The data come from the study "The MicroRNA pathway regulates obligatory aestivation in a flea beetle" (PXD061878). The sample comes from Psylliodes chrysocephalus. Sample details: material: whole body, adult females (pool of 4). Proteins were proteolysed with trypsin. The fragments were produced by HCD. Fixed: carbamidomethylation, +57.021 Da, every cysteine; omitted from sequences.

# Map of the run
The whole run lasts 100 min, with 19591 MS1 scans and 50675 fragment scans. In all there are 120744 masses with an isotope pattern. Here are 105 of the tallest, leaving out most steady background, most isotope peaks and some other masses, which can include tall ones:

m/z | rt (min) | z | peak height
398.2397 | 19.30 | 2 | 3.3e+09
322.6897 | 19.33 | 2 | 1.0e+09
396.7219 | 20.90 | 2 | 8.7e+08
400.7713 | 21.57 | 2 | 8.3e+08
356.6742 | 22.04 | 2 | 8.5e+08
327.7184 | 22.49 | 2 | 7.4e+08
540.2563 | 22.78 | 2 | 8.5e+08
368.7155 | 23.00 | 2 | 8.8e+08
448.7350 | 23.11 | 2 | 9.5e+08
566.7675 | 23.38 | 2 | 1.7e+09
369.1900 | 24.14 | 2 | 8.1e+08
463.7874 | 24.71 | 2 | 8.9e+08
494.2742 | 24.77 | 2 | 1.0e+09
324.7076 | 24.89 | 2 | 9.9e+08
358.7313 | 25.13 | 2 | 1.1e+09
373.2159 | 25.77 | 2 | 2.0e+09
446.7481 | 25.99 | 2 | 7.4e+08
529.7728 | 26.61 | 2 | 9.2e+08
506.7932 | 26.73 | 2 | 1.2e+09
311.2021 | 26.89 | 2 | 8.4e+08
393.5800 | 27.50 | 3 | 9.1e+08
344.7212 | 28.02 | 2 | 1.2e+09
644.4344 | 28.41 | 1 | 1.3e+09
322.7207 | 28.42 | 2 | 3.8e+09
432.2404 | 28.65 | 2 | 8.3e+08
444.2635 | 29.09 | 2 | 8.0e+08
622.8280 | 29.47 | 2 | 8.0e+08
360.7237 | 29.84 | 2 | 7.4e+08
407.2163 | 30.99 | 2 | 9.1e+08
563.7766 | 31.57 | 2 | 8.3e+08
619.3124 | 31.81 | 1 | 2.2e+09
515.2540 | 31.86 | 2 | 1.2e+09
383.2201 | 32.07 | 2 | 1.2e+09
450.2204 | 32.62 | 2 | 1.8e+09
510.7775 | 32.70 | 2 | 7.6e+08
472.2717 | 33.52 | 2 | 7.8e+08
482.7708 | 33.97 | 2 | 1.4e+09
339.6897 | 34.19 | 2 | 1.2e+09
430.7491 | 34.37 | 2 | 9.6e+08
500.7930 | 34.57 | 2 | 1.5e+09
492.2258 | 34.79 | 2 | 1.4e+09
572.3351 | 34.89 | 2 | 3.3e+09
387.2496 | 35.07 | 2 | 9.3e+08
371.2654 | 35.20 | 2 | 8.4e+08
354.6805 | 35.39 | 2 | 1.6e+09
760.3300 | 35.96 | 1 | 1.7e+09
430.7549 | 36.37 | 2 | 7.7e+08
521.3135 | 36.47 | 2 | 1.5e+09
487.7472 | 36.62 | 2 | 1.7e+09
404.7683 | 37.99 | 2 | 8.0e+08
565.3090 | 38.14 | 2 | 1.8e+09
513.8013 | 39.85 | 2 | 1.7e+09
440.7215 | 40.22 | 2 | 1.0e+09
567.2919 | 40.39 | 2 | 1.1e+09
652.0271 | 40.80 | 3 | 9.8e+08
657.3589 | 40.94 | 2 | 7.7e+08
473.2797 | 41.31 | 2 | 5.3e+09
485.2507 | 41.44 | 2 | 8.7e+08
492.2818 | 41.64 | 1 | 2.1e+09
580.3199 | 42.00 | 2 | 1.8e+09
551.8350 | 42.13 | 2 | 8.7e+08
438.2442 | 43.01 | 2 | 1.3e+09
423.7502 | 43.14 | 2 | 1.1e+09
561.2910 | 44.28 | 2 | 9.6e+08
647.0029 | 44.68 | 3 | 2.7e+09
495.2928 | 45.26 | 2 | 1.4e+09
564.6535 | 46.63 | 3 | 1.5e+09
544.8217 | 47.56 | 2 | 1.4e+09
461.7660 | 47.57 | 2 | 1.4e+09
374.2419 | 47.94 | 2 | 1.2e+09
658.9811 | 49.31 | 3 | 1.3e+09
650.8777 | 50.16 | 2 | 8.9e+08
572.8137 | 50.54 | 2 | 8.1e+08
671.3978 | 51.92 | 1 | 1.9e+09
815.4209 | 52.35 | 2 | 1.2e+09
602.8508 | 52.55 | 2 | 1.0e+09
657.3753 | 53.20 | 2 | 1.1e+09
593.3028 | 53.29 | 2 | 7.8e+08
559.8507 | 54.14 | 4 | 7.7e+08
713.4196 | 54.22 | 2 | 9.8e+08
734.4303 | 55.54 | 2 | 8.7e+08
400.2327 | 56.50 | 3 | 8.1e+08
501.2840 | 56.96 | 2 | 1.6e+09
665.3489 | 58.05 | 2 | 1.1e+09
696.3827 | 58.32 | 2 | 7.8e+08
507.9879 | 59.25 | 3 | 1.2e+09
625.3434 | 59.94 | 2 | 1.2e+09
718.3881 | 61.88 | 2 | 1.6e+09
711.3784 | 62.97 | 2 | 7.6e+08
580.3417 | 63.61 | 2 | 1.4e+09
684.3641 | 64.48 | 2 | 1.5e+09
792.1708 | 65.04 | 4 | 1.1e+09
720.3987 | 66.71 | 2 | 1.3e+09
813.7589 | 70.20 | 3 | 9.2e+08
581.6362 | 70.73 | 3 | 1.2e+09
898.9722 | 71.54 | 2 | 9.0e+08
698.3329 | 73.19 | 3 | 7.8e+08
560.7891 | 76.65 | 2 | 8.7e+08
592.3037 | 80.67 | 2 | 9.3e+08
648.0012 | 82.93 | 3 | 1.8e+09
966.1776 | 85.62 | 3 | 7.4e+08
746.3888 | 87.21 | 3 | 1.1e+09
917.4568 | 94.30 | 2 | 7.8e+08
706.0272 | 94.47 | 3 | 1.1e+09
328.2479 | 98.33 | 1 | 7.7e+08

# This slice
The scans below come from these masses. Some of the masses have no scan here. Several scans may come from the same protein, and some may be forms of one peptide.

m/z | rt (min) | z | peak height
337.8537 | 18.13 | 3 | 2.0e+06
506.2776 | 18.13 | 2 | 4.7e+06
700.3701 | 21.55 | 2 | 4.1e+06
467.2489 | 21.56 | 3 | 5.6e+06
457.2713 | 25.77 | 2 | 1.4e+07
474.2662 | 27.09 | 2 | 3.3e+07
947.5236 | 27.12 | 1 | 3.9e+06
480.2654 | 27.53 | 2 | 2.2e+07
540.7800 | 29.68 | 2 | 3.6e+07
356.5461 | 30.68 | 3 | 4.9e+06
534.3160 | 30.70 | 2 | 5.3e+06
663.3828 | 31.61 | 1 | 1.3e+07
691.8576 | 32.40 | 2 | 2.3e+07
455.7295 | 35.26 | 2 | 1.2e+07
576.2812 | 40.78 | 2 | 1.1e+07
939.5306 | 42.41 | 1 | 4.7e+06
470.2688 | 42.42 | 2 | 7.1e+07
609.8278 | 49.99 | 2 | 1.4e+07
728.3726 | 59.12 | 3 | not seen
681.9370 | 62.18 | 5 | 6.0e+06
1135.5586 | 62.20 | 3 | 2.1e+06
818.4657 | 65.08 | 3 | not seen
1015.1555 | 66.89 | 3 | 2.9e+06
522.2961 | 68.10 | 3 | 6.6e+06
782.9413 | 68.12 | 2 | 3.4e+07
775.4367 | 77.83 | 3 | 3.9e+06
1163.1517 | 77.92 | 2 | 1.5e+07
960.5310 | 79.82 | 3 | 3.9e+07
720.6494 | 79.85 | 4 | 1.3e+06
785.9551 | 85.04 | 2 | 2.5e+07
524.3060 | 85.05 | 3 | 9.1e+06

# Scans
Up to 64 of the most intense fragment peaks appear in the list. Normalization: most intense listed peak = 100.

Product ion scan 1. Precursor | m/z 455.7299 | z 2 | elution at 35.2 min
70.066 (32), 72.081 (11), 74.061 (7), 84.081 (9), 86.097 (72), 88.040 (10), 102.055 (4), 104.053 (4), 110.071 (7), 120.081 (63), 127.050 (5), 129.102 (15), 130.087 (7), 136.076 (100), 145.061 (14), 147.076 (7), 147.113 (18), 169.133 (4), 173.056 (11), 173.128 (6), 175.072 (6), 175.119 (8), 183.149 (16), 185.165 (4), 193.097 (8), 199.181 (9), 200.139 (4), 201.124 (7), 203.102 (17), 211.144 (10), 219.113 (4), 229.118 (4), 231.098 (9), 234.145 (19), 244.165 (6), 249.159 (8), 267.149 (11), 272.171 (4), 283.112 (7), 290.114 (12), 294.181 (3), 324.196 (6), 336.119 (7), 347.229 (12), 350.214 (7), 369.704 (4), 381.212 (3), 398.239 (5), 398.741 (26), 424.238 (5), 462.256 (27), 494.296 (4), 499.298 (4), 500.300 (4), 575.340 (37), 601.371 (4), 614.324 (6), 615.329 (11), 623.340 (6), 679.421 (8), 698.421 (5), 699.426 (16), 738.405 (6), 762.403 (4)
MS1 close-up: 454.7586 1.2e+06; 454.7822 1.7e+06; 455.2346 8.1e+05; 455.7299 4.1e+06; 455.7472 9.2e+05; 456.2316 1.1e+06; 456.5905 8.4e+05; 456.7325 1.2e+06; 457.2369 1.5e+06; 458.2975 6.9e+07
Putative peptide: DGYLDLSK
How sure: 99%
Competing matches: none
Fragment ions: y1 (147.113) | y2 (234.145) | y3 (347.229) | y4 (462.256) | y5 (575.340) | y6 (738.405) | y6^2 (369.704) | b2 (173.056) | b3 (336.119) | y1-18 (129.102) | y1-17 (130.087) | a1 (88.040) | a2 (145.061) | int LS-28 (173.128) | int LS (201.124) | int LD (229.118) | immonium K-17 (84.081) | immonium L/I (86.097) | immonium Y (136.076)

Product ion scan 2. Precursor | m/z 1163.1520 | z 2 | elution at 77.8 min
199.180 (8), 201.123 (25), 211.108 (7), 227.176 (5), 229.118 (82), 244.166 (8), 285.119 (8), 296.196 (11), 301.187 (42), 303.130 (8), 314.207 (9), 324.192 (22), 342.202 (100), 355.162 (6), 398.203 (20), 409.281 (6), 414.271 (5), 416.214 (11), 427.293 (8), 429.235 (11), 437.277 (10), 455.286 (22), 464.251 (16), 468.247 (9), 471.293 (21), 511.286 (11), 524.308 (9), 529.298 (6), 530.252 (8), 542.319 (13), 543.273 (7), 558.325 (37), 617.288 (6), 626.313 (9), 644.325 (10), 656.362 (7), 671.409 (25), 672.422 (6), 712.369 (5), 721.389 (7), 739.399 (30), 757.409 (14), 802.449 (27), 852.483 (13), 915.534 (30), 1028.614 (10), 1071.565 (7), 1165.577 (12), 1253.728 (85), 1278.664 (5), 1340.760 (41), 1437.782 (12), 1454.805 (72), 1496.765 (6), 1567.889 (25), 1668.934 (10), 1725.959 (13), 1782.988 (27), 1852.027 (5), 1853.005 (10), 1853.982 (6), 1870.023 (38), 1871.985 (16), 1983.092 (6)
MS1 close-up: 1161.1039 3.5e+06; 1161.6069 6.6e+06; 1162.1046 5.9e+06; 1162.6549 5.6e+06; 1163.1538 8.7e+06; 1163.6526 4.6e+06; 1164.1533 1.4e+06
Putative peptide: EVIISGGTINSPQILMLSGIGPK picked at isotope +1
How sure: 99%
Competing matches: none
Fragment ions: y2 (244.166) | y3 (301.187) | y4 (414.271) | y5 (471.293) | y6 (558.325) | y7 (671.409) | y8 (802.449) | y9 (915.534) | y10 (1028.614) | y12 (1253.728) | y13 (1340.760) | y14 (1454.805) | y15 (1567.889) | y16 (1668.934) | y17 (1725.959) | y18 (1782.988) | y19 (1870.023) | y20 (1983.092) | b2 (229.118) | b3 (342.202) | b4 (455.286) | b5 (542.319) | b7 (656.362) | b8 (757.409) | b11 (1071.565) | y14-17 (1437.782) | b2-18 (211.108) | b3-18 (324.192) | b4-18 (437.277) | b5-18 (524.308) | b8-18 (739.399) | b9-18 (852.483) | b13-18 (1278.664) | a2 (201.123) | a3 (314.207) | a4 (427.293) | int II-28 (199.180) | int II (227.176) | int SGGT (303.130) | int TINS (416.214)

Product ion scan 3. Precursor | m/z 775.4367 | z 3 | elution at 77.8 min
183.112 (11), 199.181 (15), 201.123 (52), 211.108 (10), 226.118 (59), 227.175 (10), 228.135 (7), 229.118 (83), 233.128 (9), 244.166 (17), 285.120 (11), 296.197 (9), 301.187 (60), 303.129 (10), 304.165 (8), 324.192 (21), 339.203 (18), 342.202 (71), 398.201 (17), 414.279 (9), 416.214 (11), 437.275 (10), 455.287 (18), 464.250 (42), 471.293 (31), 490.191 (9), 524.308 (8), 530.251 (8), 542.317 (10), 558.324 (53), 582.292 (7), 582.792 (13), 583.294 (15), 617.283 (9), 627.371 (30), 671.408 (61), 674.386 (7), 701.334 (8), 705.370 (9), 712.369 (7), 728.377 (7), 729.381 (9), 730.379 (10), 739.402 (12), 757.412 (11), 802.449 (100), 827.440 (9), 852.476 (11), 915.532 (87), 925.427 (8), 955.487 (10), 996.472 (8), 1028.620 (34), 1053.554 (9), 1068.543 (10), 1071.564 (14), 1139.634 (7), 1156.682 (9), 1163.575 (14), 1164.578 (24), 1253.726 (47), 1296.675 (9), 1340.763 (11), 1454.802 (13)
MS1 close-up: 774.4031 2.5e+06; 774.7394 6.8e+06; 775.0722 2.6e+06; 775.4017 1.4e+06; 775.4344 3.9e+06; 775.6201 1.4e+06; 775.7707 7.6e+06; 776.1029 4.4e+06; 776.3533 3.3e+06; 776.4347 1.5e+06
Putative peptide: EVIISGGTINSPQILMLSGIGPK
How sure: 99%
Competing matches: none
Fragment ions: y2 (244.166) | y3 (301.187) | y5 (471.293) | y6 (558.324) | y7 (671.408) | y8 (802.449) | y9 (915.532) | y10 (1028.620) | y11 (1156.682) | y12 (1253.726) | y12^2 (627.371) | y13 (1340.763) | y14 (1454.802) | b2 (229.118) | b3 (342.202) | b4 (455.287) | b5 (542.317) | b8 (757.412) | b11 (1071.564) | b13 (1296.675) | b2-18 (211.108) | b3-18 (324.192) | b4-18 (437.275) | b5-18 (524.308) | b8-18 (739.402) | b9-18 (852.476) | b11-18 (1053.554) | a2 (201.123) | int II-28 (199.181) | int PQ (226.118) | int II (227.175) | int IN (228.135) | int SGGT (303.129) | int PQI (339.203) | int TINS (416.214)

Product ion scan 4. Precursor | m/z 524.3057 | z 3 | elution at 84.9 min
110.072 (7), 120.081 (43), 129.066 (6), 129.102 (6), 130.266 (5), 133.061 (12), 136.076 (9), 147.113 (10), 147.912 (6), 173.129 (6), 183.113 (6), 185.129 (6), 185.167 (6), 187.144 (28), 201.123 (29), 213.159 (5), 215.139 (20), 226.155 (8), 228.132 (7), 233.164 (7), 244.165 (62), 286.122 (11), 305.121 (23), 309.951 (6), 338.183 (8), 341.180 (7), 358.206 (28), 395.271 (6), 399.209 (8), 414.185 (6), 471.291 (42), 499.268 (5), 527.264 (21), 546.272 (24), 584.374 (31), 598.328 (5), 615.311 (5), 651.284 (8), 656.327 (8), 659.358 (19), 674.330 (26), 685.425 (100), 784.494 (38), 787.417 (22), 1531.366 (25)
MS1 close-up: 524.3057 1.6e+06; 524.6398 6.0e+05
Putative peptide: AGPGMLFLVTLLNPK
How sure: 99%
Competing matches: none
Fragment ions: y1 (147.113) | y2 (244.165) | y3 (358.206) | y4 (471.291) | y5 (584.374) | y6 (685.425) | y7 (784.494) | b2 (129.066) | b5 (414.185) | b6 (527.264) | b7 (674.330) | b8 (787.417) | y1-18 (129.102) | y2-18 (226.155) | y3-17 (341.180) | b7-18 (656.327) | a6 (499.268) | int VT-28 (173.129) | int VT-18 (183.113) | int TL-28 (187.144) | int VT (201.123) | int LV (213.159) | int TL (215.139) | int LN (228.132) | int PGM (286.122) | int PGMLF (546.272) | int PGMLFL (659.358) | immonium F (120.081)

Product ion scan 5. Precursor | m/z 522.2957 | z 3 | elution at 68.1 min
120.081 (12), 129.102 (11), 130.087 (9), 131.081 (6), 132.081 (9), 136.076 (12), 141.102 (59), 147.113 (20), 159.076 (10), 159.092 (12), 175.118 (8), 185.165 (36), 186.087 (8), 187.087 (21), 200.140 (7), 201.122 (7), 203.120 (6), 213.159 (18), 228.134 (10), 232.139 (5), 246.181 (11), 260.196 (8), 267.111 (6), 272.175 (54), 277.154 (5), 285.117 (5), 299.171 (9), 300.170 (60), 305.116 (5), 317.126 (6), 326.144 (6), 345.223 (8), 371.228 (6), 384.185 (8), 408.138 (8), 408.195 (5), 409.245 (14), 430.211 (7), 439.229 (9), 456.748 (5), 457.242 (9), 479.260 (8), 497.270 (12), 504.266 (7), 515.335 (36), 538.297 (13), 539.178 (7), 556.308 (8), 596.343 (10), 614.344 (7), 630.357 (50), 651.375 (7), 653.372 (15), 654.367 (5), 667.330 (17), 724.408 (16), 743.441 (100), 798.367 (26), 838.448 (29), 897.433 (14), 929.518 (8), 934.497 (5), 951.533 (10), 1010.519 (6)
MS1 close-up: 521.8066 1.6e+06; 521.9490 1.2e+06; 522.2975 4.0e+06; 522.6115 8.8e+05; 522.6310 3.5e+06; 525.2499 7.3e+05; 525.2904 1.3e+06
Putative peptide: VLGGTSVLNAMLYVK
How sure: 99%
Competing matches: none
Fragment ions: y1 (147.113) | y2 (246.181) | y3 (409.245) | y5 (653.372) | y6 (724.408) | y7 (838.448) | y8 (951.533) | b2 (213.159) | b7 (614.344) | y1-18 (129.102) | y1-17 (130.087) | y8-17 (934.497) | b6-18 (497.270) | b7-18 (596.343) | a2 (185.165) | int LGG (228.134) | int LNA (299.171) | int NAM (317.126) | int MLY (408.195) | int LNAM (430.211) | immonium Y (136.076)
Likely co-fragmented peptide: LWLDGIIGR (2+, m/z 521.81): y1 (175.118) | y2 (232.139) | b2 (300.170) | y3 (345.223) | y6 (630.357) | y7 (743.441) | y8 (929.518)

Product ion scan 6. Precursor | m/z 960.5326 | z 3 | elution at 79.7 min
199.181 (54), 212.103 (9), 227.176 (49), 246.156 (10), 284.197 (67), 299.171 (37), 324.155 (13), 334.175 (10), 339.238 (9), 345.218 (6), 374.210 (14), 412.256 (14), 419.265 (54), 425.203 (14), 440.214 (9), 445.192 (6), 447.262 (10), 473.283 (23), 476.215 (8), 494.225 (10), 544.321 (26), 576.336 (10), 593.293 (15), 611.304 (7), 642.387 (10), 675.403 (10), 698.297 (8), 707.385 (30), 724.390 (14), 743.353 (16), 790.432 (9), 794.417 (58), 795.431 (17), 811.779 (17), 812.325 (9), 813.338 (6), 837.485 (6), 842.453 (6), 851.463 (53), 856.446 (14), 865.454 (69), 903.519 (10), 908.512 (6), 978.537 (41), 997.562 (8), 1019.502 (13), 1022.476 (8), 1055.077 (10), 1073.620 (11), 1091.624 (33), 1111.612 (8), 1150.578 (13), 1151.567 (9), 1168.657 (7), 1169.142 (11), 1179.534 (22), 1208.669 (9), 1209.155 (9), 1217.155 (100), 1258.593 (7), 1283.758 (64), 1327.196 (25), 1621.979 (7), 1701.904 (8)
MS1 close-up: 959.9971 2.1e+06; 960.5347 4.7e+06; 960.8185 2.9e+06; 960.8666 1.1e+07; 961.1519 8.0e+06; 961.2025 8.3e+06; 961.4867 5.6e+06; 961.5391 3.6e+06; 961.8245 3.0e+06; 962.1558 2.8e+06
Putative peptide: LLGYPNLDEENPLKPLGILDVTTNIK
How sure: 99%
Competing matches: none
Fragment ions: y5 (576.336) | y6 (675.403) | y7 (790.432) | y8 (903.519) | y10 (1073.620) | y12 (1283.758) | y12^2 (642.387) | y15 (1621.979) | y18^2 (997.562) | y19^2 (1055.077) | y20^2 (1111.612) | y21^2 (1168.657) | y22^2 (1217.155) | y24^2 (1327.196) | b2 (227.176) | b3 (284.197) | b4 (447.262) | b5 (544.321) | b11 (1258.593) | y22-17^2 (1208.669) | a2 (199.181) | a4 (419.265) | int LGY (334.175) | int PLK (339.238) | int PNLD (440.214) | int PNLDEE (698.297)

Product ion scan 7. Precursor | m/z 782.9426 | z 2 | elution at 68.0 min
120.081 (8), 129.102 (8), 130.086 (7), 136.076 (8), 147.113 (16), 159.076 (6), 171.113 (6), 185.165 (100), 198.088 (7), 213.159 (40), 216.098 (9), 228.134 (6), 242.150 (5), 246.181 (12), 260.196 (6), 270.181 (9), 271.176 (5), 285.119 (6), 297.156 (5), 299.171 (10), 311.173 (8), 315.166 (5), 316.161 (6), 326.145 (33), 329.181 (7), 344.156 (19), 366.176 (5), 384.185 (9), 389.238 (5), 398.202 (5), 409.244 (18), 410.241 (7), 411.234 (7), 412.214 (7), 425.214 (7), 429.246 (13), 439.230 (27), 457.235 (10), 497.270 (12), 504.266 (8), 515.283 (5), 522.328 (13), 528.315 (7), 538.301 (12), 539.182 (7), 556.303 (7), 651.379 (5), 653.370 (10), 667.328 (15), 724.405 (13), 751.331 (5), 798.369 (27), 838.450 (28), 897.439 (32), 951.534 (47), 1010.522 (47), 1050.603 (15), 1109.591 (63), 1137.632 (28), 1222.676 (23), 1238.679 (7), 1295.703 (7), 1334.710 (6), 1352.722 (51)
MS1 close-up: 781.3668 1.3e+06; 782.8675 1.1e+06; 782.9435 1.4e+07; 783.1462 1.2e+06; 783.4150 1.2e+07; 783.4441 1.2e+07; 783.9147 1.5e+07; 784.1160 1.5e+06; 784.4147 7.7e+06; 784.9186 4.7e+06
Same neutral mass as scan 5, in a different charge state and at about the same time. Shared peaks include scan 5's b2, y1, y2, y3, y5, y6, y7 and y8.
Putative peptide: VLGGTSVLNAMLYVK
How sure: 99%
Competing matches: none
Fragment ions: y1 (147.113) | y2 (246.181) | y3 (409.244) | y4 (522.328) | y5 (653.370) | y6 (724.405) | y7 (838.450) | y8 (951.534) | y9 (1050.603) | y10 (1137.632) | y11 (1238.679) | y12 (1295.703) | y13 (1352.722) | b2 (213.159) | b3 (270.181) | b6 (515.283) | y1-18 (129.102) | y1-17 (130.086) | y13-18 (1334.710) | b5-18 (410.241) | b6-18 (497.270) | a2 (185.165) | int LG (171.113) | int LN (228.134) | int LNA (299.171) | int LGGT (329.181) | immonium Y (136.076)
Likely co-fragmented peptide: GTGGAIVLVMYDEIK (2+, m/z 783.42): b2 (159.076) | b3 (216.098) | y2 (260.196) | b5 (344.156) | y3 (389.238) | y4 (504.266) | y5 (667.328) | y6 (798.369) | y7 (897.439) | y8 (1010.522) | y9 (1109.591) | y10 (1222.676)

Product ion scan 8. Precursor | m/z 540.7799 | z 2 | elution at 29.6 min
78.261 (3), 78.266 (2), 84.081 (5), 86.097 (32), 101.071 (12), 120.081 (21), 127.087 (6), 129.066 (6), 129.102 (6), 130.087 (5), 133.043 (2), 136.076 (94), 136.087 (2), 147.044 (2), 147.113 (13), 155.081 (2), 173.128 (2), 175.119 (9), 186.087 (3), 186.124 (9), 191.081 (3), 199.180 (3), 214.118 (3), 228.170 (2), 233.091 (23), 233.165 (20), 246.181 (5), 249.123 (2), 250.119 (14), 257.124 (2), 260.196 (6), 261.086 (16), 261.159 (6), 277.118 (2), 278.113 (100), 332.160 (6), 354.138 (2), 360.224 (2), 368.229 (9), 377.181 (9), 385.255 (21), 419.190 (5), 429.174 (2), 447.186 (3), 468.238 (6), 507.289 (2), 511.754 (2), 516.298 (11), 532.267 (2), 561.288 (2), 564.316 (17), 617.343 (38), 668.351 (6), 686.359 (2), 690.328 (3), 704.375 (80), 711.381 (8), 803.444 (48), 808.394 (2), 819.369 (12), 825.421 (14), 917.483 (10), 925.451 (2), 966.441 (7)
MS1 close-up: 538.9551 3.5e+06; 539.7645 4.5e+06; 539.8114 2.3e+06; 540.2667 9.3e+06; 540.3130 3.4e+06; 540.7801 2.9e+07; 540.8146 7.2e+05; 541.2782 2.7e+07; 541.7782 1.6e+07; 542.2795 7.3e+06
Putative peptide: YNVSTMPIR
How sure: 99%
Competing matches: none
Fragment ions: y1 (175.119) | y3 (385.255) | y4 (516.298) | y5 (617.343) | y6 (704.375) | y7 (803.444) | y8 (917.483) | b2 (278.113) | b3 (377.181) | y3-17 (368.229) | y6-18 (686.359) | b2-17 (261.086) | b4-17 (447.186) | a2 (250.119) | precursor-17^2 (532.267) | int NV-28 (186.124) | int NV (214.118) | immonium L/I (86.097) | immonium Y (136.076)
Likely co-fragmented peptide: AGQNFGFNVK (2+, m/z 541.28): b2 (129.066) | y1 (147.113) | y2 (246.181) | b3 (257.124) | y3 (360.224) | y4 (507.289) | y5 (564.316) | y6 (711.381) | y7 (825.421)

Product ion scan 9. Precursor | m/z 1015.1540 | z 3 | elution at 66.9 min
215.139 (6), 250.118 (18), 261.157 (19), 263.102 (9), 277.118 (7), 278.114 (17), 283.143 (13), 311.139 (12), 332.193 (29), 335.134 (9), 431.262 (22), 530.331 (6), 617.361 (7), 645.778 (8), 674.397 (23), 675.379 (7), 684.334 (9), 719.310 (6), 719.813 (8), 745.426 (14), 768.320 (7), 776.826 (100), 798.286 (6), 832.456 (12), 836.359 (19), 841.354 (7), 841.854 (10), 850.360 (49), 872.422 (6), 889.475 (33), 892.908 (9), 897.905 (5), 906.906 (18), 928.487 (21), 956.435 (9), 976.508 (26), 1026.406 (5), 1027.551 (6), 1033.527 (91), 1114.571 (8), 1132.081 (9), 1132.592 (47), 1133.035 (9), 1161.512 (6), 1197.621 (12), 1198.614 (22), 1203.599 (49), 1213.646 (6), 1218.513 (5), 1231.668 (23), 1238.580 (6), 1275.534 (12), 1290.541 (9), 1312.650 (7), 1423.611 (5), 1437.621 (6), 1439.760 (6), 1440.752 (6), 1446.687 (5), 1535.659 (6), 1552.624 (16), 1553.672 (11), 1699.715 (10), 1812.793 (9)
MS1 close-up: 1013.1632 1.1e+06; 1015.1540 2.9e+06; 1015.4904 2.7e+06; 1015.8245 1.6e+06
Putative peptide: NYGPELKDDEEFDFIVVGSGSAGSVVANK
How sure: 99%
Competing matches: none
Fragment ions: y2 (261.157) | y3 (332.193) | y4 (431.262) | y5 (530.331) | y6 (617.361) | y8 (745.426) | y9 (832.456) | y10 (889.475) | y11 (976.508) | y12 (1033.527) | y13 (1132.592) | y14 (1231.668) | b2 (278.114) | b3 (335.134) | b10 (1161.512) | b11 (1290.541) | b11^2 (645.778) | b12 (1437.621) | b12^2 (719.310) | b13^2 (776.826) | b14 (1699.715) | b14^2 (850.360) | b15 (1812.793) | b15^2 (906.906) | b16^2 (956.435) | y14-18 (1213.646) | b13-17^2 (768.320) | b14-18^2 (841.354) | b14-17^2 (841.854) | b15-18^2 (897.905) | a2 (250.118) | int FD (263.102) | int EF (277.118) | b12^2 isotope (719.813)

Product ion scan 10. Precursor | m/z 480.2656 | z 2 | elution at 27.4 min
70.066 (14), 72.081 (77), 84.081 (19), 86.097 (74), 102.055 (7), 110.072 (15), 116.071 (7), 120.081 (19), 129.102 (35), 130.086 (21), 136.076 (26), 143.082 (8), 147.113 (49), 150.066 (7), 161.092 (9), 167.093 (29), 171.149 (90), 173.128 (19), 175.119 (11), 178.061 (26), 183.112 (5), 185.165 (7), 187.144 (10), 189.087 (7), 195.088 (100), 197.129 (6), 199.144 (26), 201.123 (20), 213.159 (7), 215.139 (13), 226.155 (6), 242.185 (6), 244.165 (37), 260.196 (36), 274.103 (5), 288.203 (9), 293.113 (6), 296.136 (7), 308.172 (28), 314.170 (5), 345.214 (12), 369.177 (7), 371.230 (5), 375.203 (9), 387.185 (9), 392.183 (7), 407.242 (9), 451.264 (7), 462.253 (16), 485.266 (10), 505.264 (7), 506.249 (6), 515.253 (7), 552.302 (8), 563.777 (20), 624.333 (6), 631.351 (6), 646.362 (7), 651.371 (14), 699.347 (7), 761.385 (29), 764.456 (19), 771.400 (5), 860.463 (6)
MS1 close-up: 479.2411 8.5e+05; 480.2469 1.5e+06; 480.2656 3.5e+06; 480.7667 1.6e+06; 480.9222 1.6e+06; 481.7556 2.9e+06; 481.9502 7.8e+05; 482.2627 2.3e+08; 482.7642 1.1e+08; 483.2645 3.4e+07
Putative peptide: VVDASIMPK
How sure: 99%
Competing matches: none
Fragment ions: y1 (147.113) | y2 (244.165) | y3 (375.203) | y6 (646.362) | y7 (761.385) | b2 (199.144) | b3 (314.170) | y1-18 (129.102) | y1-17 (130.086) | y2-18 (226.155) | a2 (171.149) | int DAS (274.103) | int DASI (387.185) | immonium P (70.066) | immonium V (72.081) | immonium K-17 (84.081) | immonium L/I (86.097)

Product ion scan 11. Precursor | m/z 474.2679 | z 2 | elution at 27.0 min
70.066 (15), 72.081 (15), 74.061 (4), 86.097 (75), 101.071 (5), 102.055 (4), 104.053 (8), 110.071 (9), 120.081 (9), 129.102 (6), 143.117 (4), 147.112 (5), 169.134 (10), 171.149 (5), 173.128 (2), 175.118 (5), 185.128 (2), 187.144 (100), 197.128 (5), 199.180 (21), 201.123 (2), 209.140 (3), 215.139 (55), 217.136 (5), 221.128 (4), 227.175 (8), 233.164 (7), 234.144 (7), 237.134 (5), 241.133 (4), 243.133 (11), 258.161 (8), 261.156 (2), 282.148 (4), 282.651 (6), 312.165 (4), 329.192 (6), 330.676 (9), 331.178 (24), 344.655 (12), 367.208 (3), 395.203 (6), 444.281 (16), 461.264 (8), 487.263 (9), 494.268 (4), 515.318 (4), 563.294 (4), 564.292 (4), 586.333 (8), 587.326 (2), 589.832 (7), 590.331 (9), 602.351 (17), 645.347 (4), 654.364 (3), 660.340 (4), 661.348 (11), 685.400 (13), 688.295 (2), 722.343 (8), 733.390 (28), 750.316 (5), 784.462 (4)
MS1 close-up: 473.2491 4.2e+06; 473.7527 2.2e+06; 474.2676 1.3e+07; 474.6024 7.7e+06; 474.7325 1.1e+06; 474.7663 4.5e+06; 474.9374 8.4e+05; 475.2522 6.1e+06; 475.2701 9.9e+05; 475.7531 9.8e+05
Putative peptide: TLMSAPLSK
How sure: 90%
Competing matches: none
Fragment ions: y1 (147.112) | y2 (234.144) | y4 (444.281) | y5 (515.318) | y5^2 (258.161) | y6 (602.351) | y7 (733.390) | b2 (215.139) | y1-18 (129.102) | b2-18 (197.128) | a1 (74.061) | a2 (187.144) | int LS-28 (173.128) | int LS (201.123) | immonium P (70.066) | immonium L/I (86.097) | immonium M (104.053)

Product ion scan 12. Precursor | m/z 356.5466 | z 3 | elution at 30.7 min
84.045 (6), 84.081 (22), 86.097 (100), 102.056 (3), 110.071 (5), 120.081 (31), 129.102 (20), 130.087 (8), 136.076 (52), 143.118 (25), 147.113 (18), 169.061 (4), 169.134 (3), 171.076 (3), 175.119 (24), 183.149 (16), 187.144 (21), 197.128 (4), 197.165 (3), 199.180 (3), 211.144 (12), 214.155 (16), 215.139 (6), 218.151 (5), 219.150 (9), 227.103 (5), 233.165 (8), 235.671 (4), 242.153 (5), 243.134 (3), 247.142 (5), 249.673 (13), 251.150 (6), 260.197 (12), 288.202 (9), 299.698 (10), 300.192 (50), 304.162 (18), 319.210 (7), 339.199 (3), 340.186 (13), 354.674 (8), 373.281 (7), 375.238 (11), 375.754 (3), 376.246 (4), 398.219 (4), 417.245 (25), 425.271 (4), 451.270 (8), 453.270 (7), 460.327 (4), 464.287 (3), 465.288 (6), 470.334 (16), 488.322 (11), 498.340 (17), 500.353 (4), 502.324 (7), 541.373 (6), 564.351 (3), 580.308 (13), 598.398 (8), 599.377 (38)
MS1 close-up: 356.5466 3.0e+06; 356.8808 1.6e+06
Putative peptide: KFVIYIER
How sure: 98%
Competing matches: none
Fragment ions: y1 (175.119) | y2 (304.162) | y3 (417.245) | y4 (580.308) | b3 (375.238) | b4 (488.322) | a4 (460.327) | immonium E-18 (84.045) | immonium K-17 (84.081) | immonium L/I (86.097) | immonium E (102.056) | immonium F (120.081) | immonium Y (136.076)

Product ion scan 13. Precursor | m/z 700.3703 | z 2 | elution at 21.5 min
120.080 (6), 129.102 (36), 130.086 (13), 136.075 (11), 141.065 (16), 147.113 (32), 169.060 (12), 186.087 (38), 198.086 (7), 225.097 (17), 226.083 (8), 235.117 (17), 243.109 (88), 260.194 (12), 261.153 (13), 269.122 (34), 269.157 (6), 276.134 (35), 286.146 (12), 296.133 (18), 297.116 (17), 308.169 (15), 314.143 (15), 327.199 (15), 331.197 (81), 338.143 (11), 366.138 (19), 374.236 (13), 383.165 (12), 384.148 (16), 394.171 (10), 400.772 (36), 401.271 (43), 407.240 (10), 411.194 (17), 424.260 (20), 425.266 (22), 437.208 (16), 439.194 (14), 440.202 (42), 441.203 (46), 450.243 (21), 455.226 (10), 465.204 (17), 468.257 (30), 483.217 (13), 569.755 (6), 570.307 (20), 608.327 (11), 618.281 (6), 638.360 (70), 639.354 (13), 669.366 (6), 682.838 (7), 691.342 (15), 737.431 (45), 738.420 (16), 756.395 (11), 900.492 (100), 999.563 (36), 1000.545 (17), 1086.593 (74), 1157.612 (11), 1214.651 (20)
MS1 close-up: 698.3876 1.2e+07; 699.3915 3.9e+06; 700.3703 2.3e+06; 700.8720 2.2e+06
Putative peptide: ANGASVYVGIHPSK
How sure: 98%
Competing matches: none
Fragment ions: y1 (147.113) | y3 (331.197) | y4 (468.257) | y6 (638.360) | y7 (737.431) | y8 (900.492) | y9 (999.563) | y10 (1086.593) | y12 (1214.651) | b2 (186.087) | b3 (243.109) | b4 (314.143) | y1-18 (129.102) | y1-17 (130.086) | y4-18 (450.243) | b2-17 (169.060) | b3-18 (225.097) | b3-17 (226.083) | b4-18 (296.133) | b4-17 (297.116) | b5-18 (383.165) | b5-17 (384.148) | b6-17 (483.217) | int HP (235.117) | int GIH (308.169) | int VGIH (407.240) | immonium Y (136.075)

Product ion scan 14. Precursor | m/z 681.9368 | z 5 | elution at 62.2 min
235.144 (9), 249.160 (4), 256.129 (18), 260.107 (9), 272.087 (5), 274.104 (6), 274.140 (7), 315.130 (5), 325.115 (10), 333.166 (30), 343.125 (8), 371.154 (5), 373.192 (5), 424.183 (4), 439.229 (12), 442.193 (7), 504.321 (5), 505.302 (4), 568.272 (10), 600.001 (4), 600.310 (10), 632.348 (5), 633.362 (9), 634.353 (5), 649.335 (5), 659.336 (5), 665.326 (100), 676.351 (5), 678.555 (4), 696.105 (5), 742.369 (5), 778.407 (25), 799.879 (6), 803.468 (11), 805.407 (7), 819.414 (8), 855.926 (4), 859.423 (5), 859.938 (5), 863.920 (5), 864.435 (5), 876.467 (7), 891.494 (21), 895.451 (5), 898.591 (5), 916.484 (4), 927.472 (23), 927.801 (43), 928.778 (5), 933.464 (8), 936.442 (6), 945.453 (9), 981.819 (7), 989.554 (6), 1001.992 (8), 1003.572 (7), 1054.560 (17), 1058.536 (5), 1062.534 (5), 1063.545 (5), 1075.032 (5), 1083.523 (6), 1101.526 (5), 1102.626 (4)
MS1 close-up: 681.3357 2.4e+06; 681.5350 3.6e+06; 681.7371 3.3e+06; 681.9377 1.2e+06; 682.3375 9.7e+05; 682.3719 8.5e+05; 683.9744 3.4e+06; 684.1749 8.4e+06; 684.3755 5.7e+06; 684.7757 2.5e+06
Putative peptide: ADSSVYPNLGLHHFFYAADDKYLIPEYTR picked at isotope +3
How sure: 95%
Competing matches: none
Fragment ions: y3 (439.229) | y4 (568.272) | y5 (665.326) | y5^2 (333.166) | y6 (778.407) | y7 (891.494) | y8 (1054.560) | y10^2 (649.335) | y12^2 (742.369) | y14^2 (859.423) | y17^2 (1075.032) | y20^3 (819.414) | y23^3 (927.472) | y24^3 (981.819) | b3 (274.104) | b4-18 (343.125) | b5-18 (442.193) | int SSV-18 (256.129) | int SSV (274.140) | int PNLGLH (632.348) | y23^3 isotope (927.801)

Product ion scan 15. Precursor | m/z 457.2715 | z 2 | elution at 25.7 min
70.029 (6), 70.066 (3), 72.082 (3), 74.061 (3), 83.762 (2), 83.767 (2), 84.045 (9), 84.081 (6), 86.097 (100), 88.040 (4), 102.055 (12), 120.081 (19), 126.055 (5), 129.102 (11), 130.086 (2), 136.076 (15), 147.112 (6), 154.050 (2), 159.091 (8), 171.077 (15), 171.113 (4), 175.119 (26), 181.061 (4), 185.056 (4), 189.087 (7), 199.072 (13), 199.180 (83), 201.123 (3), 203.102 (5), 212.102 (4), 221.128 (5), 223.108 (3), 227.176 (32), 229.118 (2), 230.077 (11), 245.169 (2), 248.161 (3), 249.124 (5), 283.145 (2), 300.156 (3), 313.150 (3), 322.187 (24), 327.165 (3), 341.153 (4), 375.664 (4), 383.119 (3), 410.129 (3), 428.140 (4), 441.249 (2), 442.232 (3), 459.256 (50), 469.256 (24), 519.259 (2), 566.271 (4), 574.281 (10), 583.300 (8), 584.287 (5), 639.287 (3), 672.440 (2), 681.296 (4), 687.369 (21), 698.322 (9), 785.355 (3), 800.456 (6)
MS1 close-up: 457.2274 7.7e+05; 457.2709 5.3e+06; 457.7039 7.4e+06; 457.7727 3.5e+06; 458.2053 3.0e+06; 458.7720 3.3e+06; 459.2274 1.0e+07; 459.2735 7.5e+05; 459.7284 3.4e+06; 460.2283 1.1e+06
Putative peptide: ILIDPNTK
How sure: 99%
Competing matches: none
Fragment ions: y1 (147.112) | y2 (248.161) | y4 (459.256) | y5 (574.281) | y6 (687.369) | y7 (800.456) | b2 (227.176) | y1-18 (129.102) | y1-17 (130.086) | y4-18 (441.249) | y4-17 (442.232) | y4-18^2 (221.128) | a2 (199.180) | int ID-28 (201.123) | int PN (212.102) | int ID (229.118) | int PNT (313.150) | immonium P (70.066) | immonium T (74.061) | immonium K-17 (84.081) | immonium L/I (86.097) | immonium D (88.040)

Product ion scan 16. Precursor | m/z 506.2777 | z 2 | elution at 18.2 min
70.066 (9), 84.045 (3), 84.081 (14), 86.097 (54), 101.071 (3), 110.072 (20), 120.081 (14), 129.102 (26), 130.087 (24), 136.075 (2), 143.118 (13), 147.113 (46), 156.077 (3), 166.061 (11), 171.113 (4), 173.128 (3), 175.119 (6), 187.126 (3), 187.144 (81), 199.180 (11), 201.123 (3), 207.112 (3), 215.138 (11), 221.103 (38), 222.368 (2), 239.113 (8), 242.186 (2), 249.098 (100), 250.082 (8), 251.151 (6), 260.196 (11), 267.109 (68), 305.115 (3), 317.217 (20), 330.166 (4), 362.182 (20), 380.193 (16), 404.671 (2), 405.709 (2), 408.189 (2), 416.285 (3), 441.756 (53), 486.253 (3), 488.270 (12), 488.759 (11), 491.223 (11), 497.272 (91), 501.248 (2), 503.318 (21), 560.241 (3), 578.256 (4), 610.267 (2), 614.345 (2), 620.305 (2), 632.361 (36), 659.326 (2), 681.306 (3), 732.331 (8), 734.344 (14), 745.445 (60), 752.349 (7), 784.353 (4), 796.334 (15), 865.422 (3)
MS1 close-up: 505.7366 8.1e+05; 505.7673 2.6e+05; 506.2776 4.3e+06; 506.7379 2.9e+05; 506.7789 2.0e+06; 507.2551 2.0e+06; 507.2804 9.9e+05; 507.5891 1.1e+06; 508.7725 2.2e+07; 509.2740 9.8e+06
Putative peptide: EHLESVGIK
How sure: 99%
Competing matches: none
Fragment ions: y1 (147.113) | y2 (260.196) | y3 (317.217) | y4 (416.285) | y5 (503.318) | y6 (632.361) | y7 (745.445) | y8^2 (441.756) | b2 (267.109) | b3 (380.193) | b7 (752.349) | y1-18 (129.102) | y1-17 (130.087) | y2-18 (242.186) | y6-18 (614.345) | b2-18 (249.098) | b3-18 (362.182) | b4-18 (491.223) | b5-18 (578.256) | b7-18 (734.344) | a2 (239.113) | precursor-18^2 (497.272) | int GI-28 (143.118) | int GI (171.113) | int HL (251.151) | immonium E-18 (84.045) | immonium K-17 (84.081) | immonium L/I (86.097) | immonium H (110.072)
Likely co-fragmented peptide: TIDAAM[Oxidation]NMK (2+, m/z 505.74): b2 (215.138) | b3 (330.166) | y5 (610.267) | y6 (681.306) | y7 (796.334)

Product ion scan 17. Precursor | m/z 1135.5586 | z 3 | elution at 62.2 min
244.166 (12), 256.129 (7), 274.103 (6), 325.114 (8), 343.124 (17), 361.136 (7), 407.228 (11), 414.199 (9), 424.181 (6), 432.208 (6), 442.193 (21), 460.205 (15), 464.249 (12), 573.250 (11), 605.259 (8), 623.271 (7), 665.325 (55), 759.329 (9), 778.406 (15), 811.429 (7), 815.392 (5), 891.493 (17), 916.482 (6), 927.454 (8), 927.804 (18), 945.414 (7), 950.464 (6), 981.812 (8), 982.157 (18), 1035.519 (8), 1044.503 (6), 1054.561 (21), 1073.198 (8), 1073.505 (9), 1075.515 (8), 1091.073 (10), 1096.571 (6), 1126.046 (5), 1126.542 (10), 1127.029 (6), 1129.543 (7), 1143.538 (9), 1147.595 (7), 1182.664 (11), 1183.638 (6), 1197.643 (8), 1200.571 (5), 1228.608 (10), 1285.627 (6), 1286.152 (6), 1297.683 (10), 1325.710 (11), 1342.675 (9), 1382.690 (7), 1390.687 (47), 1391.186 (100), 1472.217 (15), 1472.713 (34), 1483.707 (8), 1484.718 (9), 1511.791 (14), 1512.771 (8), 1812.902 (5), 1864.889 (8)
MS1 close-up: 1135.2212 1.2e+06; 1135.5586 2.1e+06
Putative peptide: ADSSVYPNLGLHHFFYAADDKYLIPEYTR picked at isotope +2
How sure: 80%
Competing matches: ADSSVYPN[Deamidated]LGLHHFFYAADDKYLIPEYTR picked at isotope +1 (10%)
Either deamidation, or the instrument picked a heavier isotope.
Fragment ions for the leading candidate: y5 (665.325) | y6 (778.406) | y7 (891.493) | y8 (1054.561) | y9 (1182.664) | y10 (1297.683) | y15 (1864.889) | y18^2 (1143.538) | y20^2 (1228.608) | y23^2 (1390.687) | y24^2 (1472.217) | b3 (274.103) | b4 (361.136) | b5 (460.205) | b6 (623.271) | y25-18^2 (1512.771) | b4-18 (343.124) | b5-18 (442.193) | b6-18 (605.259) | b19-18^2 (1044.503) | a5 (432.208) | y23^2 isotope (1391.186) | y24^2 isotope (1472.713)

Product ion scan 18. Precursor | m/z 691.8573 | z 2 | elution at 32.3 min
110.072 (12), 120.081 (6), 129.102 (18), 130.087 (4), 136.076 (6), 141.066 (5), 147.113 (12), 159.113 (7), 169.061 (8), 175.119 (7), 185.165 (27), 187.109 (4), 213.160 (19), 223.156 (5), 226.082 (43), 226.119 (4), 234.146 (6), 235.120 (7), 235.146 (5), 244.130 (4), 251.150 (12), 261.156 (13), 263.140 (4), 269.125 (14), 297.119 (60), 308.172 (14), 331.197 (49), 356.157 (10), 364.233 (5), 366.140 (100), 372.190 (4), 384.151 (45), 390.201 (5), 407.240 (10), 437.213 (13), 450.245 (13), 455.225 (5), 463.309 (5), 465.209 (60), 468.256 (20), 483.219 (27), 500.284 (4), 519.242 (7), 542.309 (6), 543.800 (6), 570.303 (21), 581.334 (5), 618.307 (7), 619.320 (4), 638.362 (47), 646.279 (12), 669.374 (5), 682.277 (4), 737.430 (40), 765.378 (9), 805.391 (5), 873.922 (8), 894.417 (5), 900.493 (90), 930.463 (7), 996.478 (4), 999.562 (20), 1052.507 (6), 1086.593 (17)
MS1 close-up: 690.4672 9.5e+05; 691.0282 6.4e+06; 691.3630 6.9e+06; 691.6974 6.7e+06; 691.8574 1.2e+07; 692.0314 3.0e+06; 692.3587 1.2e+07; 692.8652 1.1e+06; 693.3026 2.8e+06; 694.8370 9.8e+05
Compared with scan 13, the neutral mass is about 17.03 Da lighter. Shared peaks include that scan's y1, y3, y4, y6, y7, y8, y9 and y10. Shifted by that mass: scan 13's b2 to 169.061, b3 to 226.082, b4 to 297.119.
Putative peptide: AN[Ammonia-loss]GASVYVGIHPSK
How sure: 70%
Competing matches: none
Fragment ions: y1 (147.113) | y2 (234.146) | y3 (331.197) | y4 (468.256) | y5 (581.334) | y6 (638.362) | y7 (737.430) | y8 (900.493) | y9 (999.562) | y9^2 (500.284) | y10 (1086.593) | y10^2 (543.800) | b2 (169.061) | b3 (226.082) | b4 (297.119) | b5 (384.151) | b6 (483.219) | b7 (646.279) | b11 (1052.507) | y1-18 (129.102) | y1-17 (130.087) | y4-18 (450.245) | b5-18 (366.140) | b6-18 (465.209) | a2 (141.066) | a4 (269.125) | a5 (356.157) | a6 (455.225) | int SV-28 (159.113) | int SV (187.109) | int IH-28 (223.156) | int HP (235.120) | int VY-28 (235.146) | int IH (251.150) | int VY (263.140) | int GIH (308.172) | int VGIH (407.240) | immonium H (110.072) | immonium Y (136.076)

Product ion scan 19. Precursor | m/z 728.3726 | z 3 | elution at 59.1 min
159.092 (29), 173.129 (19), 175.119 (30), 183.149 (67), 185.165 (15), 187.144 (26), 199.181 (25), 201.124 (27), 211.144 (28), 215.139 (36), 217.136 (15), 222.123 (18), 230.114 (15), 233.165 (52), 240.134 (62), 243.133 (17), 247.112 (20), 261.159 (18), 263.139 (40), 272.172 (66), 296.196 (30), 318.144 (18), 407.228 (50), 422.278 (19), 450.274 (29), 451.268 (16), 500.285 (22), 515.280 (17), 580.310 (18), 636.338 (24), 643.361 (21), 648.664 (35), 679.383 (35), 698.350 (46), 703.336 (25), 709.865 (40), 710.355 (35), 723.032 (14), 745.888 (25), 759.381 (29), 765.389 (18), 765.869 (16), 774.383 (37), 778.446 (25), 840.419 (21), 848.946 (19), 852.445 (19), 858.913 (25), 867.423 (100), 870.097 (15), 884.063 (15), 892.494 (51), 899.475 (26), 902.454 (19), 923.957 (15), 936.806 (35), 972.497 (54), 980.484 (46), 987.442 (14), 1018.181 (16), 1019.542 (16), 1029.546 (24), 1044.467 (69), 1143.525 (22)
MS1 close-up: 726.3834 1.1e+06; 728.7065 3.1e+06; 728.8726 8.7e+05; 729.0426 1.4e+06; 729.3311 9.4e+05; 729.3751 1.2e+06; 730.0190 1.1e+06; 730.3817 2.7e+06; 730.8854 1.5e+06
Putative peptide: [Gln->pyro-Glu]-QKPIWEFNQHNVVEYLR
How sure: 99%
Competing matches: none
Fragment ions: y1 (175.119) | y3 (451.268) | y4 (580.310) | y5 (679.383) | y6 (778.446) | y7 (892.494) | y8 (1029.546) | y8^2 (515.280) | y11^2 (709.865) | y12^2 (774.383) | y13^2 (867.423) | y14^2 (923.957) | y15^2 (972.497) | y15^3 (648.664) | b2 (240.134) | b4 (450.274) | b5 (636.338) | b6 (765.389) | b11^2 (703.336) | y12-17^2 (765.869) | y13-17^2 (858.913) | b2-18 (222.123) | a4 (422.278) | immonium W (159.092)

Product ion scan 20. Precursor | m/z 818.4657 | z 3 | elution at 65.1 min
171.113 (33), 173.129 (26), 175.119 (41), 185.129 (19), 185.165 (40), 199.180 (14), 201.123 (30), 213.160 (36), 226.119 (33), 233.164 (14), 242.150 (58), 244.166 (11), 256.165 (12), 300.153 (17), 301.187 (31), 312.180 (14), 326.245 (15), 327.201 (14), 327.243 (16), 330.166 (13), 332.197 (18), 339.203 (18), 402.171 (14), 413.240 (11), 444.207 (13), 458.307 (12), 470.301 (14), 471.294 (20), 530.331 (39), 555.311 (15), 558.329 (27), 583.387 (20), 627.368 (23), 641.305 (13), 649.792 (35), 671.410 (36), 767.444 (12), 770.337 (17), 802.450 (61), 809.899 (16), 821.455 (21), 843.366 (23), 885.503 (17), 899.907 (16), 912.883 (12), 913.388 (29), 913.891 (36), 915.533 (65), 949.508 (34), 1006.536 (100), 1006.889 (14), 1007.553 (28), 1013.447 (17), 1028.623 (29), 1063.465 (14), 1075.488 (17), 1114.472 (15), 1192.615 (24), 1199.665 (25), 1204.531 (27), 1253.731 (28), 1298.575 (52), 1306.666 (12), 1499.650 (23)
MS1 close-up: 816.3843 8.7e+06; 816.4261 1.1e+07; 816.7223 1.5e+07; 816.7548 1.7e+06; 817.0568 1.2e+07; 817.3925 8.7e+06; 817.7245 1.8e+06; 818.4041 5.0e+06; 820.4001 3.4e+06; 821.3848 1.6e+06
Putative peptide: KEVIISGGTINSPQILMLSGIGPK picked at isotope +1
How sure: 99%
Competing matches: none
Fragment ions: y2 (244.166) | y3 (301.187) | y5 (471.294) | y6 (558.329) | y7 (671.410) | y8 (802.450) | y9 (915.533) | y10 (1028.623) | y12 (1253.731) | y12^2 (627.368) | b4 (470.301) | b5 (583.387) | b9 (885.503) | b12 (1199.665) | b3-18 (339.203) | b6-17^2 (327.201) | int VII (326.245)

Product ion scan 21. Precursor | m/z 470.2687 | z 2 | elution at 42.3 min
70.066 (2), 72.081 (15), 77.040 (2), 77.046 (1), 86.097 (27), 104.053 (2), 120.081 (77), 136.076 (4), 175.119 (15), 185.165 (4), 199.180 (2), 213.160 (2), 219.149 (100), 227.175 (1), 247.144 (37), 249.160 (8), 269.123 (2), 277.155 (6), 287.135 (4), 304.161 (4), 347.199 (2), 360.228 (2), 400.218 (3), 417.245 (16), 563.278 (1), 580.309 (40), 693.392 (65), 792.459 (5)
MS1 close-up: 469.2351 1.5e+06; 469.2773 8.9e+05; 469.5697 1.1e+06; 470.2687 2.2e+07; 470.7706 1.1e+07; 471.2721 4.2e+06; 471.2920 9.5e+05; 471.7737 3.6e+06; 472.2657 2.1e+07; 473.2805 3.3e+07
Relative to scan 12, this peptide measures about 128.10 Da lighter. The peaks in common include that scan's y1, y2, y3 and y4. Shifted by that mass: that scan's b3 to 247.144 (b2 here), b4 to 360.228 (b3 here).
Putative peptide: FVIYIER
How sure: 99%
Competing matches: none
Fragment ions: y1 (175.119) | y2 (304.161) | y3 (417.245) | y4 (580.309) | y5 (693.392) | y5^2 (347.199) | y6 (792.459) | b2 (247.144) | b3 (360.228) | y2-17 (287.135) | y3-17 (400.218) | y4-17 (563.278) | a2 (219.149) | int VI-28 (185.165) | int VI (213.160) | int IY-28 (249.160) | int IY (277.155) | immonium V (72.081) | immonium L/I (86.097) | immonium F (120.081) | immonium Y (136.076)

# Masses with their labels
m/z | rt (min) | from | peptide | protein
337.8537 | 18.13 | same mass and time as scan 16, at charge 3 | EHLESVGIK | Glucose-methanol-choline oxidoreductase N-terminal domain-containing protein (A0A9P0CQW4)
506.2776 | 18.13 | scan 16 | EHLESVGIK | Glucose-methanol-choline oxidoreductase N-terminal domain-containing protein (A0A9P0CQW4)
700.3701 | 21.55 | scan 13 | ANGASVYVGIHPSK | KOW domain-containing protein (A0A9P0CZF2)
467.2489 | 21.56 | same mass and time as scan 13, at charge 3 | ANGASVYVGIHPSK | KOW domain-containing protein (A0A9P0CZF2)
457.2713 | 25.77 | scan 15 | ILIDPNTK | Glucose-methanol-choline oxidoreductase N-terminal domain-containing protein (A0A9P0CQW4)
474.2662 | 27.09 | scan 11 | TLMSAPLSK | KOW domain-containing protein (A0A9P0CZF2)
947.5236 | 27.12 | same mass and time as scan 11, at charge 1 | TLMSAPLSK | KOW domain-containing protein (A0A9P0CZF2)
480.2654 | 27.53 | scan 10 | VVDASIMPK | Glucose-methanol-choline oxidoreductase N-terminal domain-containing protein (A0A9P0CQW4)
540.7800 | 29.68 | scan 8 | YNVSTMPIR | KOW domain-containing protein (A0A9P0CZF2)
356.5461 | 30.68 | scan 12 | KFVIYIER | KOW domain-containing protein (A0A9P0CZF2)
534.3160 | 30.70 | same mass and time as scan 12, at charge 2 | KFVIYIER | KOW domain-containing protein (A0A9P0CZF2)
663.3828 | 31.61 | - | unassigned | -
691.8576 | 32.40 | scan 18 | AN[Ammonia-loss]GASVYVGIHPSK (uncertain) | KOW domain-containing protein (A0A9P0CZF2), if the peptide is right
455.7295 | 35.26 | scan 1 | DGYLDLSK | Glucose-methanol-choline oxidoreductase N-terminal domain-containing protein (A0A9P0CQW4)
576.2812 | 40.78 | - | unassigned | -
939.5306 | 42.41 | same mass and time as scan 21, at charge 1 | FVIYIER | KOW domain-containing protein (A0A9P0CZF2)
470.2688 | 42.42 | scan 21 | FVIYIER | KOW domain-containing protein (A0A9P0CZF2)
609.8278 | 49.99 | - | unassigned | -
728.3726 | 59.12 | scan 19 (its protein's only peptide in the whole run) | [Gln->pyro-Glu]-QKPIWEFNQHNVVEYLR | SET domain-containing protein (A0A9P0CRW8) (rests on one peptide)
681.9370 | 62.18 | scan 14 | ADSSVYPNLGLHHFFYAADDKYLIPEYTR picked at isotope +3 | Glucose-methanol-choline oxidoreductase N-terminal domain-containing protein (A0A9P0CQW4)
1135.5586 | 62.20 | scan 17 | ADSSVYPNLGLHHFFYAADDKYLIPEYTR picked at isotope +2 (uncertain) | Glucose-methanol-choline oxidoreductase N-terminal domain-containing protein (A0A9P0CQW4)
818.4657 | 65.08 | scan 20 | KEVIISGGTINSPQILMLSGIGPK picked at isotope +1 | Glucose-methanol-choline oxidoreductase N-terminal domain-containing protein (A0A9P0CQW4)
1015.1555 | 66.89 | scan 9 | NYGPELKDDEEFDFIVVGSGSAGSVVANK | Glucose-methanol-choline oxidoreductase N-terminal domain-containing protein (A0A9P0CQW4)
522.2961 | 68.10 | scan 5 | VLGGTSVLNAMLYVK | Glucose-methanol-choline oxidoreductase N-terminal domain-containing protein (A0A9P0CQW4)
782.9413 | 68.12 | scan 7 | VLGGTSVLNAMLYVK | Glucose-methanol-choline oxidoreductase N-terminal domain-containing protein (A0A9P0CQW4)
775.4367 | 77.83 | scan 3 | EVIISGGTINSPQILMLSGIGPK | Glucose-methanol-choline oxidoreductase N-terminal domain-containing protein (A0A9P0CQW4)
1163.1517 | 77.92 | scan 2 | EVIISGGTINSPQILMLSGIGPK picked at isotope +1 | Glucose-methanol-choline oxidoreductase N-terminal domain-containing protein (A0A9P0CQW4)
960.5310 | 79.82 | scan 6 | LLGYPNLDEENPLKPLGILDVTTNIK | Glucose-methanol-choline oxidoreductase N-terminal domain-containing protein (A0A9P0CQW4)
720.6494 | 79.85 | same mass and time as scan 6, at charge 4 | LLGYPNLDEENPLKPLGILDVTTNIK | Glucose-methanol-choline oxidoreductase N-terminal domain-containing protein (A0A9P0CQW4)
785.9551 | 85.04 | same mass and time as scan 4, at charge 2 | AGPGMLFLVTLLNPK | Glucose-methanol-choline oxidoreductase N-terminal domain-containing protein (A0A9P0CQW4)
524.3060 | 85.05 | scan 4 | AGPGMLFLVTLLNPK | Glucose-methanol-choline oxidoreductase N-terminal domain-containing protein (A0A9P0CQW4)

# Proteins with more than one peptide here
- Scans 1, 2, 3, 4, 5, 6, 7, 9, 10, 14, 15, 16, 17 and 20: 11 peptides of Glucose-methanol-choline oxidoreductase N-terminal domain-containing protein (PSYICH_LOCUS9199, A0A9P0CQW4). These scans cover residues 46-74, 138-152, 196-203, 220-245, 277-284, 304-336, 400-428, 446-460 and 580-588 of its 621 residues.
- Scans 8, 11, 12, 13 and 21: 5 peptides of KOW domain-containing protein (PSYICH_LOCUS10398, A0A9P0CZF2). These scans cover residues 28-36, 42-50, 77-84 and 90-103 of its 149 residues. Scan 18 may belong here too.